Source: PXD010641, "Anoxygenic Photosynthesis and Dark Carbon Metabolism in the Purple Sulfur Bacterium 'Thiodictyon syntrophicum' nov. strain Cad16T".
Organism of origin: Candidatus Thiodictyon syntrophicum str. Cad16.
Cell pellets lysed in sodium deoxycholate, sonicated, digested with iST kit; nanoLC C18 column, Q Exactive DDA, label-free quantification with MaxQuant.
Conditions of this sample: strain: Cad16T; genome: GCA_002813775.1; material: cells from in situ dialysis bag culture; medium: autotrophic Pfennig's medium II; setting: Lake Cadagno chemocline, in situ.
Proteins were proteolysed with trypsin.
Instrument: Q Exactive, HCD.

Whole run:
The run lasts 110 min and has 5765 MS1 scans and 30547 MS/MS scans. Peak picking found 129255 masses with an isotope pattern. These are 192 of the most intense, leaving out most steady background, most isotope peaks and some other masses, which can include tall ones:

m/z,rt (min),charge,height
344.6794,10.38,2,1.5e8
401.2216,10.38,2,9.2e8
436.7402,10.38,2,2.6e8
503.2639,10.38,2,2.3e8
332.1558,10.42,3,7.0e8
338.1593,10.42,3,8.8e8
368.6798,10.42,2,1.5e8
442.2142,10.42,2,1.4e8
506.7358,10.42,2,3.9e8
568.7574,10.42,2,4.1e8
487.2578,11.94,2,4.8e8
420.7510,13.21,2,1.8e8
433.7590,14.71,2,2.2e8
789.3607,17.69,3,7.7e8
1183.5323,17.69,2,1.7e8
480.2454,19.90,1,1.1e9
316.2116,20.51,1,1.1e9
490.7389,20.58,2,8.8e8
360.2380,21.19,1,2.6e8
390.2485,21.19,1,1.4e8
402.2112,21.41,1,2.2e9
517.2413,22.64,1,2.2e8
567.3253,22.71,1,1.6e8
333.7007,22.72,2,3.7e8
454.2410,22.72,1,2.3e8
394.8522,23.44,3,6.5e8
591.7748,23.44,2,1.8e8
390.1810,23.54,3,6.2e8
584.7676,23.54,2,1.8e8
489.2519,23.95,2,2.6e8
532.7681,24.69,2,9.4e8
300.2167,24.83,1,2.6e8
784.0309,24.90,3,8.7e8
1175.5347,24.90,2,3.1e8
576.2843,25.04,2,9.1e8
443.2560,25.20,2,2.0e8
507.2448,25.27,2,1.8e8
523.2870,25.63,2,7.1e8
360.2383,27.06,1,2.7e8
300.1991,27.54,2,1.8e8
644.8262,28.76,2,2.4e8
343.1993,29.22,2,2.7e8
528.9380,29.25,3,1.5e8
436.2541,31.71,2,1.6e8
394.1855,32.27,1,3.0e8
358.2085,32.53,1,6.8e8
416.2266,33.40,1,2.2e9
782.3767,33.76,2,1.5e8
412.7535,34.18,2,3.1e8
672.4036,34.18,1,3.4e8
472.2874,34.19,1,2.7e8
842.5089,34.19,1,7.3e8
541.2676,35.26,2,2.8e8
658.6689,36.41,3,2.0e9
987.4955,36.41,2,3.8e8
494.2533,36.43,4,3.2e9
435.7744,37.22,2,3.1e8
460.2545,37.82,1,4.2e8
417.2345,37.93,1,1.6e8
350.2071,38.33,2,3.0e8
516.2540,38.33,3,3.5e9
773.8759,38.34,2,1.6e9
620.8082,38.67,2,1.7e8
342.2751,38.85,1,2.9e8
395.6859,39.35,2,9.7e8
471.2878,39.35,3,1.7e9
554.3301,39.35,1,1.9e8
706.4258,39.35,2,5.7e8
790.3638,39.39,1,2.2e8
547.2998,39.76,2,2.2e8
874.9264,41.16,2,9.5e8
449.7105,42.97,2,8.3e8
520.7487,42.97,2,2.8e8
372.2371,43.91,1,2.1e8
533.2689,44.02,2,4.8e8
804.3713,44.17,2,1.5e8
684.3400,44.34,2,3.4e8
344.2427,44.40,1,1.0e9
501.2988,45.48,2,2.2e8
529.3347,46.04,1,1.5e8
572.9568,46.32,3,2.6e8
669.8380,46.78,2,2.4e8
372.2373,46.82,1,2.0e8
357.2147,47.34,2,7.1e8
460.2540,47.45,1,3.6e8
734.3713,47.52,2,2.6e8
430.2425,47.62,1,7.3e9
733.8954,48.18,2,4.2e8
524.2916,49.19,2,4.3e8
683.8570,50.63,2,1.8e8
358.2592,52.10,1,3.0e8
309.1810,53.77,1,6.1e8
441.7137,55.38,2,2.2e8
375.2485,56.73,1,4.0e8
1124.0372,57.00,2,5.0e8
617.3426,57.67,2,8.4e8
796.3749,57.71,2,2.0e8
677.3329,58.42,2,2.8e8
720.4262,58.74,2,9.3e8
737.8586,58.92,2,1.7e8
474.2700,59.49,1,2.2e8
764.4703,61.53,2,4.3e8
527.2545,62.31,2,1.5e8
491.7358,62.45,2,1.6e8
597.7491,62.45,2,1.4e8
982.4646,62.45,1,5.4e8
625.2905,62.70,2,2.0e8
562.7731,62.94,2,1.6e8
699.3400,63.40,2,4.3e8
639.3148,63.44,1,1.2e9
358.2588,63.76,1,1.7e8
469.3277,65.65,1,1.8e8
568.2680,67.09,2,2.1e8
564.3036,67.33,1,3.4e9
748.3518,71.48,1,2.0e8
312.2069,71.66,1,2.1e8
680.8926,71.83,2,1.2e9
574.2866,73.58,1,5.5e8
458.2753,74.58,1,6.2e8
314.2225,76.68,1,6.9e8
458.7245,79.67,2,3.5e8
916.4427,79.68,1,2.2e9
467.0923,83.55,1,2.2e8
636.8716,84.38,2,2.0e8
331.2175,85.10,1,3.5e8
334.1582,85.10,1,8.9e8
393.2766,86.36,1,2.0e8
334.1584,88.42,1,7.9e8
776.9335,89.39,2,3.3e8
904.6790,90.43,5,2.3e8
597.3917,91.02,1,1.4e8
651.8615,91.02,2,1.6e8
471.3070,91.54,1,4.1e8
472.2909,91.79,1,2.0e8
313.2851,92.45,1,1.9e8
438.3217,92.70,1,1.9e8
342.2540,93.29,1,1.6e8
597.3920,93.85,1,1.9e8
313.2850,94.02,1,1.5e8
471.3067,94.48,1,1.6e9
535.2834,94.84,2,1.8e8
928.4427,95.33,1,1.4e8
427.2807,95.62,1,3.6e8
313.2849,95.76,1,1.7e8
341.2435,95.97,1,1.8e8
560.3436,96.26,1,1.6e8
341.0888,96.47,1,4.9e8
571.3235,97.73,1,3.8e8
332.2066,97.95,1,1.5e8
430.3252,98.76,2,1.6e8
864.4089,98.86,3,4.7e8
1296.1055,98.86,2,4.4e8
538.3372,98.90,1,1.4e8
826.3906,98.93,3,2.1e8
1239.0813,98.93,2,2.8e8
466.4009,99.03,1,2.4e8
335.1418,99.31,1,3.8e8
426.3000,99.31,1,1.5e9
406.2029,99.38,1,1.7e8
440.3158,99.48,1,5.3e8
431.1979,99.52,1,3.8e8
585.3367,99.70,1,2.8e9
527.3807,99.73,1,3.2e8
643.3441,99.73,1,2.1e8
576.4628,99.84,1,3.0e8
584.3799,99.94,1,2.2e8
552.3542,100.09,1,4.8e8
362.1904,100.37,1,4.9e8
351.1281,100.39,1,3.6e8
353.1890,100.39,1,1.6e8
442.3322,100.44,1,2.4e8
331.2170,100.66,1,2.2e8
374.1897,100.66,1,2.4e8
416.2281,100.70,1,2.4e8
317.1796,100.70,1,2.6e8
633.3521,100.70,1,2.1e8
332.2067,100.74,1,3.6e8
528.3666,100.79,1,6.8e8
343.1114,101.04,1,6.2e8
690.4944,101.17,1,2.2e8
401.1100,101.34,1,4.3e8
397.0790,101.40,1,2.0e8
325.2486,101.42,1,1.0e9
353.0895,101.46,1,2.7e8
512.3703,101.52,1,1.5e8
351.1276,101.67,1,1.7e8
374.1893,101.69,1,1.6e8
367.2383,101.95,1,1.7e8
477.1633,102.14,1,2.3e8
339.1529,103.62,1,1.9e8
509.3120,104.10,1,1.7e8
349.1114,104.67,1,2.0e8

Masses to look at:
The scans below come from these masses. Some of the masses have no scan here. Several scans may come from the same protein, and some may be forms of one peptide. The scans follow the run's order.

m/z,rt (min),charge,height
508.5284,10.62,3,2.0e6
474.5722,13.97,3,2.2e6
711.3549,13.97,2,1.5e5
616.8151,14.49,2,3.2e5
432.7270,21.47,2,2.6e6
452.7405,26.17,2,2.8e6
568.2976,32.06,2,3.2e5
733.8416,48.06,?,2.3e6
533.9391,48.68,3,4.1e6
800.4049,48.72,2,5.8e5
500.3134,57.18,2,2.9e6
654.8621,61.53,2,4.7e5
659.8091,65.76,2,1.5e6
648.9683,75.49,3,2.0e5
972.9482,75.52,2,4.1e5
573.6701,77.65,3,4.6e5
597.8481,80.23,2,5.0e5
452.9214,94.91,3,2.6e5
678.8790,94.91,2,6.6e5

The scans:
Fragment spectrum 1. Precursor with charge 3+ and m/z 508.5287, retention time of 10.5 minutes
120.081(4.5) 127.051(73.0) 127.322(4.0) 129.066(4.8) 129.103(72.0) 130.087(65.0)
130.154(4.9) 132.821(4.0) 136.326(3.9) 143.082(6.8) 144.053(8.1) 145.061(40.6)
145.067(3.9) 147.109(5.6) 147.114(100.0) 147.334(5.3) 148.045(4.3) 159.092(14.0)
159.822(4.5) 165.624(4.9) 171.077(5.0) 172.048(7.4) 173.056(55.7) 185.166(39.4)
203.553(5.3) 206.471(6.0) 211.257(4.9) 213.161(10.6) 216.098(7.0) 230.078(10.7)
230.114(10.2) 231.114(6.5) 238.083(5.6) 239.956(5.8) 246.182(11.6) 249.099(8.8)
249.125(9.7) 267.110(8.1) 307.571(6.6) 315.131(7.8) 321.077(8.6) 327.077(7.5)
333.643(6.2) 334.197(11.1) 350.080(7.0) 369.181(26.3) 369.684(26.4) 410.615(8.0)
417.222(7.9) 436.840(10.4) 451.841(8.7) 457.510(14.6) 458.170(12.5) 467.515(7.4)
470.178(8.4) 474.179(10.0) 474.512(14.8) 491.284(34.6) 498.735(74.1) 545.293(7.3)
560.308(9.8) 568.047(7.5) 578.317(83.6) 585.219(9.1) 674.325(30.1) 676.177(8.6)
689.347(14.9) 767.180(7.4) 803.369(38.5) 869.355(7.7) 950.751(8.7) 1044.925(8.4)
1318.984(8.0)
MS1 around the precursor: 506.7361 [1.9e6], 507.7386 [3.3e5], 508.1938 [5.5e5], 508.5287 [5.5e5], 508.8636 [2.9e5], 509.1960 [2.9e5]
Peptide: none found

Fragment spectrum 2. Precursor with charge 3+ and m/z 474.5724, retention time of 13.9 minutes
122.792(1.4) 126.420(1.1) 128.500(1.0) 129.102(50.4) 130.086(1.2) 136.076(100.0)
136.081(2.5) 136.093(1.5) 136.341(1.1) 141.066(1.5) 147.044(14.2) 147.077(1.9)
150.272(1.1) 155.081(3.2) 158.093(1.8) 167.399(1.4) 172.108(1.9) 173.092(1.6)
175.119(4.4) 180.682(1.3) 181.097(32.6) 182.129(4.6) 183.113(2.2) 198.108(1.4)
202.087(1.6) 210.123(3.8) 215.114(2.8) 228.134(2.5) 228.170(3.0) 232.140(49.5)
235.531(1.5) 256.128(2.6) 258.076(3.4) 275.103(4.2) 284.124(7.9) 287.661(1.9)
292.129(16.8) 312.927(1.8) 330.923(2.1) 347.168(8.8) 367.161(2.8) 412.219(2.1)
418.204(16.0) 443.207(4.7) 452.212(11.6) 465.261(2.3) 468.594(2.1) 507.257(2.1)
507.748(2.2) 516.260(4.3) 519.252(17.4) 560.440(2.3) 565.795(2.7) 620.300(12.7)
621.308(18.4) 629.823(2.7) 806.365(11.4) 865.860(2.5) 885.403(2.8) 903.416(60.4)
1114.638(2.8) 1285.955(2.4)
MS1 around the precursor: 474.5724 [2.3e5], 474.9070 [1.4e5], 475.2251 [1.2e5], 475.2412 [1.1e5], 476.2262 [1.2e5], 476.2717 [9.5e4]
Peptide: YQVKPGETTADGR
Certainty: 0.99
Not ruled out: none in contention
Matched peaks:
* 175.119 = y1
* 232.140 = y2
* 347.168 = y3
* 418.204 = y4
* 519.252 = y5
* 620.300 = y6
* 806.365 = y8
* 903.416 = y9
* 452.212 = y9++
* 516.260 = y10++
* 565.795 = y11++
* 629.823 = y12++
* 292.129 = b2
* 158.093 = y1-NH3
* 215.114 = y2-NH3
* 885.403 = y9-H2O
* 443.207 = y9-H2O++
* 507.257 = y10-H2O++
* 507.748 = y10-NH3++
* 621.308 = y12-NH3++
* 275.103 = b2-NH3
* 155.081 = PG internal
* 173.092 = TA internal
* 228.134 = QV internal
* 228.170 = VK internal
* 284.124 = PGE internal
* 412.219 = KPGE internal
* 136.076 = imm. Y

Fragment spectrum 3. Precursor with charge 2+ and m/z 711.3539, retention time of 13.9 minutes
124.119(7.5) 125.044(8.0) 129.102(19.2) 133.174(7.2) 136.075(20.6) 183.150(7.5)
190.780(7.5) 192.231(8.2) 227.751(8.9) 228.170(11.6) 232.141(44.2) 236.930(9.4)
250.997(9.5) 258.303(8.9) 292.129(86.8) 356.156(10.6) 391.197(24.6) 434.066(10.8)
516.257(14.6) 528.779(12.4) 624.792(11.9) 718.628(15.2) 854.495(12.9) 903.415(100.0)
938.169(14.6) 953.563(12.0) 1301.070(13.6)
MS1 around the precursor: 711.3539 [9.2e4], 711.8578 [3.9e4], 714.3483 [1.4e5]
Same neutral mass as scan 2, in a different charge state and at about the same time. Recurring here: that scan's b2, y2, y9 and y10++.
Peptide: YQVKPGETTADGR
Certainty: 0.90
Not ruled out: none in contention
Matched peaks:
* 232.141 = y2
* 903.415 = y9
* 516.257 = y10++
* 292.129 = b2
* 391.197 = b3
* 228.170 = VK internal
* 136.075 = imm. Y

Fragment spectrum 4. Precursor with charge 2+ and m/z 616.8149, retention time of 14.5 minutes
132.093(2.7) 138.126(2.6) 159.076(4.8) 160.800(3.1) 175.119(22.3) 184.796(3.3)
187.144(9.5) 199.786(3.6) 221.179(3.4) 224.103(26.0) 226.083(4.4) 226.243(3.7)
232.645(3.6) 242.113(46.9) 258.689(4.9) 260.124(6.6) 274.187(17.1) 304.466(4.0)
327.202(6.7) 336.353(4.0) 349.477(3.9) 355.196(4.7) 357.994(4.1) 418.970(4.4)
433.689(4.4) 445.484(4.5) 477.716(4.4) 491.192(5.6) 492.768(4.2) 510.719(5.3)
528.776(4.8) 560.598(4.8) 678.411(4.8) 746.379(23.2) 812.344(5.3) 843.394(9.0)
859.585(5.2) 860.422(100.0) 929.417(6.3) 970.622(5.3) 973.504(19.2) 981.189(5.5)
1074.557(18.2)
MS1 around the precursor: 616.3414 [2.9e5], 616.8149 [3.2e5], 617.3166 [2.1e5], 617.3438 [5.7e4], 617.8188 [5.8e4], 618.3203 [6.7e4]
Peptide: GTTINQSQEVR
Certainty: 0.99
Not ruled out: none in contention
Matched peaks:
* 175.119 = y1
* 274.187 = y2
* 746.379 = y6
* 860.422 = y7
* 973.504 = y8
* 1074.557 = y9
* 159.076 = b2
* 260.124 = b3
* 843.394 = y7-NH3
* 528.776 = y9-H2O++
* 242.113 = b3-H2O
* 355.196 = b4-H2O

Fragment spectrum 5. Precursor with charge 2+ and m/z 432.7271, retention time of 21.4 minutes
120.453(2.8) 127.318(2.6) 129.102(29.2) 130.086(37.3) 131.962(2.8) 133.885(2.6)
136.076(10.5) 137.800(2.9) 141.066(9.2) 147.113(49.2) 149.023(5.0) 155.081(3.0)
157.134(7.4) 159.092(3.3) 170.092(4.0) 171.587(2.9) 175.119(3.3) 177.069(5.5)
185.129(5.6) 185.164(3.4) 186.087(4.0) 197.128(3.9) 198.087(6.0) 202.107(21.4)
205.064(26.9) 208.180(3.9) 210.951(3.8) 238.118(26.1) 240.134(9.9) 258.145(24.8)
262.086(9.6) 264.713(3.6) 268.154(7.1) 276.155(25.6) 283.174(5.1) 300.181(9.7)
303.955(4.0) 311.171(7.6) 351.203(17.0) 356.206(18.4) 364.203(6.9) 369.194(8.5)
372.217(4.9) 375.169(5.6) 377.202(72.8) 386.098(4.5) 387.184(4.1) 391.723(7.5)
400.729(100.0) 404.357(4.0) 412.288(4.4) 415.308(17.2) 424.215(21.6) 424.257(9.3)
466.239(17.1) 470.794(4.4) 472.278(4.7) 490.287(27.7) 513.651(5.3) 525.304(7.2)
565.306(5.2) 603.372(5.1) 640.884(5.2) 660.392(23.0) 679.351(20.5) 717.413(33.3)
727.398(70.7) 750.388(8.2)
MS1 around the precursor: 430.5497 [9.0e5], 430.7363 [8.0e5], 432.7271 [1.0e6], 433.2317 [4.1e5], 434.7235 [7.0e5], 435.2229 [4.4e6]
Peptide: M[Oxidation]GGLLTEK
Certainty: 0.99
Not ruled out: none in contention
Matched peaks:
* 147.113 = y1
* 276.155 = y2
* 377.202 = y3
* 490.287 = y4
* 603.372 = y5
* 660.392 = y6
* 717.413 = y7
* 205.064 = b2
* 262.086 = b3
* 375.169 = b4
* 129.102 = y1-H2O
* 130.086 = y1-NH3
* 258.145 = y2-H2O
* 472.278 = y4-H2O
* 141.066 = b2-CH4SO
* 198.087 = b3-CH4SO
* 311.171 = b4-CH4SO
* 424.257 = b5-CH4SO
* 525.304 = b6-CH4SO
* 177.069 = a2
* 400.729 = prec-CH4SO++
* 424.215 = prec-NH3++
Probably mixed in: IANVYAGR/2 at m/z 432.24, with y1 175.119, b2 185.129, y4 466.239, y5 565.306, y6 679.351, y7 750.388

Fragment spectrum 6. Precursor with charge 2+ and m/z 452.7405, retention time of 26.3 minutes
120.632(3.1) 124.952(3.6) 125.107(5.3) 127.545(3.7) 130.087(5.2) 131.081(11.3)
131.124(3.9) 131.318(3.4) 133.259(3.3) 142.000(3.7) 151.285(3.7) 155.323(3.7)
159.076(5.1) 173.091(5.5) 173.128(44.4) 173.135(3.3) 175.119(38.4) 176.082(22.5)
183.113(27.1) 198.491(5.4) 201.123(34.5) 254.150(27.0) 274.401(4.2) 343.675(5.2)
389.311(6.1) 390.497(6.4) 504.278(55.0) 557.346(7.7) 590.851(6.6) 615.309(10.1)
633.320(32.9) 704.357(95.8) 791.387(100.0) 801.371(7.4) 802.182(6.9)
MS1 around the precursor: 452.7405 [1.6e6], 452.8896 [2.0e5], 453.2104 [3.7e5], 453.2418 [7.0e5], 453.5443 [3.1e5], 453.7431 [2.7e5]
Peptide: LSAETLDR
Certainty: 0.99
Not ruled out: none in contention
Matched peaks:
* 175.119 = y1
* 504.278 = y4
* 633.320 = y5
* 704.357 = y6
* 791.387 = y7
* 201.123 = b2
* 615.309 = y5-H2O
* 343.675 = y6-H2O++
* 183.113 = b2-H2O
* 254.150 = b3-H2O
* 173.128 = a2
* 131.081 = SA-CO internal
* 159.076 = SA internal

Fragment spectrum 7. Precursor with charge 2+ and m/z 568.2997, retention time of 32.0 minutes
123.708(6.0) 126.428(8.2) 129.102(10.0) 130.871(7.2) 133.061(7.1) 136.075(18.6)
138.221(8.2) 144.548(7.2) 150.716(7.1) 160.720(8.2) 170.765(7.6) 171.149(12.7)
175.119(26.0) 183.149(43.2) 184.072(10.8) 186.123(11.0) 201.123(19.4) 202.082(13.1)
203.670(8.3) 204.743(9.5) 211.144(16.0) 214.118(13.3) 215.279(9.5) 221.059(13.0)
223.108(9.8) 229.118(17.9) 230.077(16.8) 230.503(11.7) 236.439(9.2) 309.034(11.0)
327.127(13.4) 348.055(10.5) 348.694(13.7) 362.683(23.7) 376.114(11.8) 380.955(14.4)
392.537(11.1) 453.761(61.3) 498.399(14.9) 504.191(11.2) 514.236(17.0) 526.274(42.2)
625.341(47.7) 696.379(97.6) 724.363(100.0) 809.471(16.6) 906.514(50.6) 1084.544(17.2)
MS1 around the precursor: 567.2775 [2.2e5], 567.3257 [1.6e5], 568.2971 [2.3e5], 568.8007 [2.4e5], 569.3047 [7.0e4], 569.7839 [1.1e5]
Peptide: NDPLAVVHDR
Certainty: 0.99
Not ruled out: none in contention
Matched peaks:
* 175.119 = y1
* 526.274 = y4
* 625.341 = y5
* 696.379 = y6
* 348.694 = y6++
* 906.514 = y8
* 453.761 = y8++
* 230.077 = b2
* 327.127 = b3
* 202.082 = a2
* 183.149 = PL-CO internal
* 211.144 = PL internal

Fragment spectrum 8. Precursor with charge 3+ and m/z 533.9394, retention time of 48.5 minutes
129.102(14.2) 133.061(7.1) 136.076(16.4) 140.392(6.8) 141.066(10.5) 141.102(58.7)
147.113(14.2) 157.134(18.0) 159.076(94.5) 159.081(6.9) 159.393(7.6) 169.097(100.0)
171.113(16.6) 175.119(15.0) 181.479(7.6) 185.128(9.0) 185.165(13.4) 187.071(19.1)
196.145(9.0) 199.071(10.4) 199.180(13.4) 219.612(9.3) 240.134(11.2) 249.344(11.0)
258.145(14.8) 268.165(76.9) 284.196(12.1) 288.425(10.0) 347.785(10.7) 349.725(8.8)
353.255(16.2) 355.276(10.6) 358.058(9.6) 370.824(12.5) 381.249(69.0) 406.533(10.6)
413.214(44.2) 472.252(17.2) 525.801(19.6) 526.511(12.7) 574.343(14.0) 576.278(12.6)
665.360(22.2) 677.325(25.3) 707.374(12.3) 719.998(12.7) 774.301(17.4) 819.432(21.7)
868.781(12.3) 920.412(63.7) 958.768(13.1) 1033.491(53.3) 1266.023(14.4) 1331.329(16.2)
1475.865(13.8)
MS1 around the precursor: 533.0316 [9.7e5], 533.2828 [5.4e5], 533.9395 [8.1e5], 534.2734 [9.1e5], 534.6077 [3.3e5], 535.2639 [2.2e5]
Peptide: DAPAVLIDQTYHEK
Certainty: 0.99
Not ruled out: none in contention
Matched peaks:
* 147.113 = y1
* 413.214 = y3
* 576.278 = y4
* 677.325 = y5
* 920.412 = y7
* 1033.491 = y8
* 707.374 = y12++
* 187.071 = b2
* 129.102 = y1-H2O
* 258.145 = y2-H2O
* 159.076 = a2
* 240.134 = APA internal
* 268.165 = PAV internal
* 284.196 = AVL internal
* 381.249 = PAVL internal
* 136.076 = imm. Y

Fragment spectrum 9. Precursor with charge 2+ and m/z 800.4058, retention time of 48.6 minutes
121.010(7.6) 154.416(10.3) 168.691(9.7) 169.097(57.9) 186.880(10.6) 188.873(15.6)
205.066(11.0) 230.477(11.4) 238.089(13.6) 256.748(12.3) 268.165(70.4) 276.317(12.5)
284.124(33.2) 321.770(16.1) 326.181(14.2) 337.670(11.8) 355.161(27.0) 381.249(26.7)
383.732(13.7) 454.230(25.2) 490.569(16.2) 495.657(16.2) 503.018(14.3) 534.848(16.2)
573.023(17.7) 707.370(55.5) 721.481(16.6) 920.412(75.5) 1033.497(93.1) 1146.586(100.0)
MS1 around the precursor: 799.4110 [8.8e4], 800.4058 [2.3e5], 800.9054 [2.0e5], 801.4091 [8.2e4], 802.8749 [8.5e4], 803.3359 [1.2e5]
The same neutral mass as scan 8, at another charge and at about the same time. Recurring here: scan 8's y7, y8 and y12++.
Peptide: DAPAVLIDQTYHEK
Certainty: 0.90
Not ruled out: none in contention
Matched peaks:
* 920.412 = y7
* 1033.497 = y8
* 1146.586 = y9
* 707.370 = y12++
* 284.124 = b3
* 355.161 = b4
* 454.230 = b5
* 169.097 = AP internal
* 268.165 = PAV internal
* 381.249 = PAVL internal

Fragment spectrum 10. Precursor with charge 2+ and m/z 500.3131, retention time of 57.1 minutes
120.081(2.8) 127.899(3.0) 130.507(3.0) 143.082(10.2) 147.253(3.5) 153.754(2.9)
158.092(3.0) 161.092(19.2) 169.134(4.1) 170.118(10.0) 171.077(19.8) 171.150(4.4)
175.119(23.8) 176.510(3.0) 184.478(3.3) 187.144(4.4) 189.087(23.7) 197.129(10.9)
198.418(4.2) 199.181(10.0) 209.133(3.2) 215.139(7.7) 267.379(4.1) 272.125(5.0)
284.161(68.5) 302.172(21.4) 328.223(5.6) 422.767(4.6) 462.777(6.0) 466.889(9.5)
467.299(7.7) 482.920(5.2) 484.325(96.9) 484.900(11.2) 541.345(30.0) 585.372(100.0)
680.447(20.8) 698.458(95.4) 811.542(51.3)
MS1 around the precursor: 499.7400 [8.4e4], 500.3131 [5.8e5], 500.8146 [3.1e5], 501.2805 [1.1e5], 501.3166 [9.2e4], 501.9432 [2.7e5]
Peptide: STLLTPVLR
Certainty: 0.99
Not ruled out: none in contention
Matched peaks:
* 175.119 = y1
* 484.325 = y4
* 585.372 = y5
* 698.458 = y6
* 811.542 = y7
* 189.087 = b2
* 302.172 = b3
* 158.092 = y1-NH3
* 467.299 = y4-NH3
* 680.447 = y6-H2O
* 171.077 = b2-H2O
* 284.161 = b3-H2O
* 161.092 = a2
* 169.134 = PV-CO internal
* 187.144 = TL-CO internal
* 197.129 = PV internal
* 215.139 = TL internal
* 328.223 = TLL internal

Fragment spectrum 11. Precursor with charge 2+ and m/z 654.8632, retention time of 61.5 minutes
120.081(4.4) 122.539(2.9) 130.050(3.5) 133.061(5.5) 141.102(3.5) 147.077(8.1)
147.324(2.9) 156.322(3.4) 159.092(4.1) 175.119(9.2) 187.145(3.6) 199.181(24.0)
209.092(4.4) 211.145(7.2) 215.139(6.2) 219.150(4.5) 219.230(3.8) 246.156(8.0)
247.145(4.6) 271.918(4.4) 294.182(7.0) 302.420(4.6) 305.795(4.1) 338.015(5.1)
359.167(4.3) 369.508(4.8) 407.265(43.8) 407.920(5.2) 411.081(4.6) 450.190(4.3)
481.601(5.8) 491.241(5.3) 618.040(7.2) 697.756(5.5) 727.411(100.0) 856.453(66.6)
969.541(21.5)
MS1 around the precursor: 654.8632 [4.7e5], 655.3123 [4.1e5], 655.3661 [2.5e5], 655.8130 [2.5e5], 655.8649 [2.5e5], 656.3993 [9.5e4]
Peptide: EPLIEPLAAEAR
Certainty: 0.90
Not ruled out: none in contention
Matched peaks:
* 175.119 = y1
* 246.156 = y2
* 727.411 = y7
* 856.453 = y8
* 969.541 = y9
* 209.092 = b2-H2O
* 211.145 = PL internal

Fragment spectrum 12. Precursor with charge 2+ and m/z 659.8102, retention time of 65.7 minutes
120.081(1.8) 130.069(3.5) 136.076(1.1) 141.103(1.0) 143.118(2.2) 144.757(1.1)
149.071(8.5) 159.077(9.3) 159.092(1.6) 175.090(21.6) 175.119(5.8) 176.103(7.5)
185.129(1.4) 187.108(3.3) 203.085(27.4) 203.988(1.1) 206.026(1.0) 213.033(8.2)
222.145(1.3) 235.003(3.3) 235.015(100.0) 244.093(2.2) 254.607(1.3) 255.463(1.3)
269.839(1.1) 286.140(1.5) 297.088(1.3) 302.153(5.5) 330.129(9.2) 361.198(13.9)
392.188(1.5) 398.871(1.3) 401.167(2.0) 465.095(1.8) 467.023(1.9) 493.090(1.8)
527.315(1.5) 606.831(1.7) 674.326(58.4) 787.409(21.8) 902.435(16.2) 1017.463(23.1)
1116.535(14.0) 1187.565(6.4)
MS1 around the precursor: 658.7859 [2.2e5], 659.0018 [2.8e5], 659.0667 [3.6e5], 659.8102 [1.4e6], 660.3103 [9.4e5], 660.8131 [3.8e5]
Peptide: MAVDDLPSEWR
Certainty: 0.99
Not ruled out: none in contention
Matched peaks:
* 175.119 = y1
* 361.198 = y2
* 674.326 = y5
* 787.409 = y6
* 902.435 = y7
* 1017.463 = y8
* 1116.535 = y9
* 1187.565 = y10
* 203.085 = b2
* 302.153 = b3
* 175.090 = a2
* 286.140 = AVD internal
* 330.129 = VDD internal
* 401.167 = AVDD internal
* 159.092 = imm. W

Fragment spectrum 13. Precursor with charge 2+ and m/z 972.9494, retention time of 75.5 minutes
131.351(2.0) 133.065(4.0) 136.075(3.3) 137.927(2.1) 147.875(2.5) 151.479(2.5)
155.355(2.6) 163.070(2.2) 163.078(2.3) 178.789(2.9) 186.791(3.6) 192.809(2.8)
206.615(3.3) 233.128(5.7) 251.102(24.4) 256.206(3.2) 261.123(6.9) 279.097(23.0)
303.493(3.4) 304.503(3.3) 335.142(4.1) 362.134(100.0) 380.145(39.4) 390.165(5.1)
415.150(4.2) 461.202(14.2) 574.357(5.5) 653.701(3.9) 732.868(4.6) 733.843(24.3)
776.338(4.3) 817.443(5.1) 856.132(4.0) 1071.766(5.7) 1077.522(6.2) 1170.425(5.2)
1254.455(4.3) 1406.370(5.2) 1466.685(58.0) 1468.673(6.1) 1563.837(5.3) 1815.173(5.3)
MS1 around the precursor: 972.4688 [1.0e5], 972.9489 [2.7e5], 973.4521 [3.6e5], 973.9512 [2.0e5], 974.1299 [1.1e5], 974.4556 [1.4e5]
Peptide: DYTVPYEMEQDSIAGVK
Certainty: 0.90
Not ruled out: none in contention
Matched peaks:
* 574.357 = y6
* 817.443 = y8
* 1077.522 = y10
* 1466.685 = y13
* 733.843 = y13++
* 279.097 = b2
* 380.145 = b3
* 362.134 = b3-H2O
* 461.202 = b4-H2O
* 251.102 = a2
* 233.128 = PY-CO internal
* 261.123 = PY internal
* 390.165 = PYE internal
* 136.075 = imm. Y

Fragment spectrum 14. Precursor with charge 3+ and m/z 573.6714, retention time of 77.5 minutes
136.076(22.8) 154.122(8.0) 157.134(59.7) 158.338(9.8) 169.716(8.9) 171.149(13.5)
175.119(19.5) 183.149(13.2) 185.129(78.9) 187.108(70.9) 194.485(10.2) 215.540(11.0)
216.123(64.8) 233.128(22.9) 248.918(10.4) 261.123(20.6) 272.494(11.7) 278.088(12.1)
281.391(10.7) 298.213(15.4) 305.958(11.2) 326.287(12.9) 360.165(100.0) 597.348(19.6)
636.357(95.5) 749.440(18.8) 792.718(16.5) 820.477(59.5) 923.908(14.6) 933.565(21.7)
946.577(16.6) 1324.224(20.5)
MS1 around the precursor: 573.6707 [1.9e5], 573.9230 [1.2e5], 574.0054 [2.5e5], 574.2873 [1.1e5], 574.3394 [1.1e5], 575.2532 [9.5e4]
Peptide: IALIDPYLALPHQVR
Certainty: 0.99
Not ruled out: none in contention
Matched peaks:
* 175.119 = y1
* 636.357 = y5
* 749.440 = y6
* 820.477 = y7
* 933.565 = y8
* 597.348 = y10++
* 185.129 = b2
* 298.213 = b3
* 157.134 = a2
* 233.128 = PY-CO internal
* 261.123 = PY internal
* 136.076 = imm. Y

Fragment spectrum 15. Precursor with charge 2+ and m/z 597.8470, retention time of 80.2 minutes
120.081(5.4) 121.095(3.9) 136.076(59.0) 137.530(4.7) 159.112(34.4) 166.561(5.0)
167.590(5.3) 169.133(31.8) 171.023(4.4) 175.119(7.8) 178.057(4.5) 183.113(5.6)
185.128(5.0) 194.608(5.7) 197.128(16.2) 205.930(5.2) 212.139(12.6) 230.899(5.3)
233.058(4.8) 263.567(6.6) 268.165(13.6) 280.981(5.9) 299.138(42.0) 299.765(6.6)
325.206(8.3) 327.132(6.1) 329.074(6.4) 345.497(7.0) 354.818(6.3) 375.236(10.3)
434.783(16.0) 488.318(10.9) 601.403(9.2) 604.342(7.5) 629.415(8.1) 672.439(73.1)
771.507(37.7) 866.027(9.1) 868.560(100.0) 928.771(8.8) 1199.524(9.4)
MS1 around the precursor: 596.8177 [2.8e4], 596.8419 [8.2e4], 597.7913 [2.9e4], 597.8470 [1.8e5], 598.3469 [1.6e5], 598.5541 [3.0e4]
Peptide: YYPVALLSLR
Certainty: 0.99
Not ruled out: none in contention
Matched peaks:
* 175.119 = y1
* 375.236 = y3
* 488.318 = y4
* 601.403 = y5
* 672.439 = y6
* 771.507 = y7
* 868.560 = y8
* 434.783 = y8++
* 327.132 = b2
* 299.138 = a2
* 169.133 = PV-CO internal
* 185.128 = AL internal
* 197.128 = PV internal
* 268.165 = PVA internal
* 136.076 = imm. Y

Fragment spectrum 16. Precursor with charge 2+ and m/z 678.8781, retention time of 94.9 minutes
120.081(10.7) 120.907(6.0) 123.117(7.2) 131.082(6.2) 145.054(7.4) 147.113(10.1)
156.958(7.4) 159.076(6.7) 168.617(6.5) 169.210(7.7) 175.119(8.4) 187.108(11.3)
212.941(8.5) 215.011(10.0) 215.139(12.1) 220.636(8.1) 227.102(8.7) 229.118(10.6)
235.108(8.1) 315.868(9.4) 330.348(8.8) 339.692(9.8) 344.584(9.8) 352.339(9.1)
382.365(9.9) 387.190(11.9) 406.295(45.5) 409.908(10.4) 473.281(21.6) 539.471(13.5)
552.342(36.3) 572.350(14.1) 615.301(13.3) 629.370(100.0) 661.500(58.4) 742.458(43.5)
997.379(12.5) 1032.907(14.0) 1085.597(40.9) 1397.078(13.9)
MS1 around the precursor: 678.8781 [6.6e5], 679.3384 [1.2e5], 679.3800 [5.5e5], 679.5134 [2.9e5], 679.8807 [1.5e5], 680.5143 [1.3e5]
Peptide: SALDDLLGVIANR
Certainty: 0.99
Not ruled out: none in contention
Matched peaks:
* 175.119 = y1
* 473.281 = y4
* 572.350 = y5
* 629.370 = y6
* 742.458 = y7
* 1085.597 = y10
* 159.076 = b2
* 387.190 = b4
* 615.301 = b6
* 131.082 = a2

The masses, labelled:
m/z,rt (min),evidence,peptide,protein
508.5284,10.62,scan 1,unknown,-
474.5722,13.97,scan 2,YQVKPGETTADGR,NADH-quinone oxidoreductase subunit E (A0A2K8UDX1)
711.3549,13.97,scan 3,YQVKPGETTADGR,NADH-quinone oxidoreductase subunit E (A0A2K8UDX1)
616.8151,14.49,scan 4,GTTINQSQEVR,Uncharacterized protein (A0A2K8UIX7)
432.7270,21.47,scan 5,M[Oxidation]GGLLTEK,Ferredoxin (A0A2K8U3N7)
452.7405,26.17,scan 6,LSAETLDR,NADH-quinone oxidoreductase subunit E (A0A2K8UDX1)
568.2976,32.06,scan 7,NDPLAVVHDR,NADH-quinone oxidoreductase subunit E (A0A2K8UDX1)
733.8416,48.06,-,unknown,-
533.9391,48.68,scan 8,DAPAVLIDQTYHEK,NADH-quinone oxidoreductase subunit E (A0A2K8UDX1)
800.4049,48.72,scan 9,DAPAVLIDQTYHEK,NADH-quinone oxidoreductase subunit E (A0A2K8UDX1)
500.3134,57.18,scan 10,STLLTPVLR,NADH-quinone oxidoreductase subunit E (A0A2K8UDX1)
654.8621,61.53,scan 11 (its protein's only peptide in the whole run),EPLIEPLAAEAR,lnt (rests on one peptide)
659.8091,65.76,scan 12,MAVDDLPSEWR,Ferredoxin (A0A2K8U3N7)
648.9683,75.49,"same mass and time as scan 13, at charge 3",DYTVPYEMEQDSIAGVK,50S rRNA methyltransferase (A0A2K8U9W6)
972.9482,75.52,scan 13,DYTVPYEMEQDSIAGVK,50S rRNA methyltransferase (A0A2K8U9W6)
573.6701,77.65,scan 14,IALIDPYLALPHQVR,Uncharacterized protein (A0A2K8UIX7)
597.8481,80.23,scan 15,YYPVALLSLR,50S rRNA methyltransferase (A0A2K8U9W6)
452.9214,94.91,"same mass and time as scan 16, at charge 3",SALDDLLGVIANR,Uncharacterized protein (A0A2K8UIX7)
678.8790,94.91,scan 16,SALDDLLGVIANR,Uncharacterized protein (A0A2K8UIX7)

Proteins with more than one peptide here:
- Scans 2, 3, 6, 7, 8, 9 and 10: 5 peptides of NADH-quinone oxidoreductase subunit E (THSYN_24455, A0A2K8UDX1, Candidatus Thiodictyon). These scans cover residues 5-14, 17-25, 122-134 and 148-169 of its 175 residues.
- Scans 4, 14 and 16: 3 peptides of Uncharacterized protein (THSYN_31725, A0A2K8UIX7, Candidatus Thiodictyon). These scans cover residues 416-428, 636-646 and 816-830 of its 947 residues.
- Scans 5 and 12: 2 peptides of Ferredoxin (THSYN_04000, A0A2K8U3N7, Candidatus Thiodictyon). These scans cover residues 64-71 and 90-100 of its 116 residues.
- Scans 13 and 15: 2 peptides of 50S rRNA methyltransferase (THSYN_16405, A0A2K8U9W6, Candidatus Thiodictyon). These scans cover residues 69-85 and 115-124 of its 298 residues.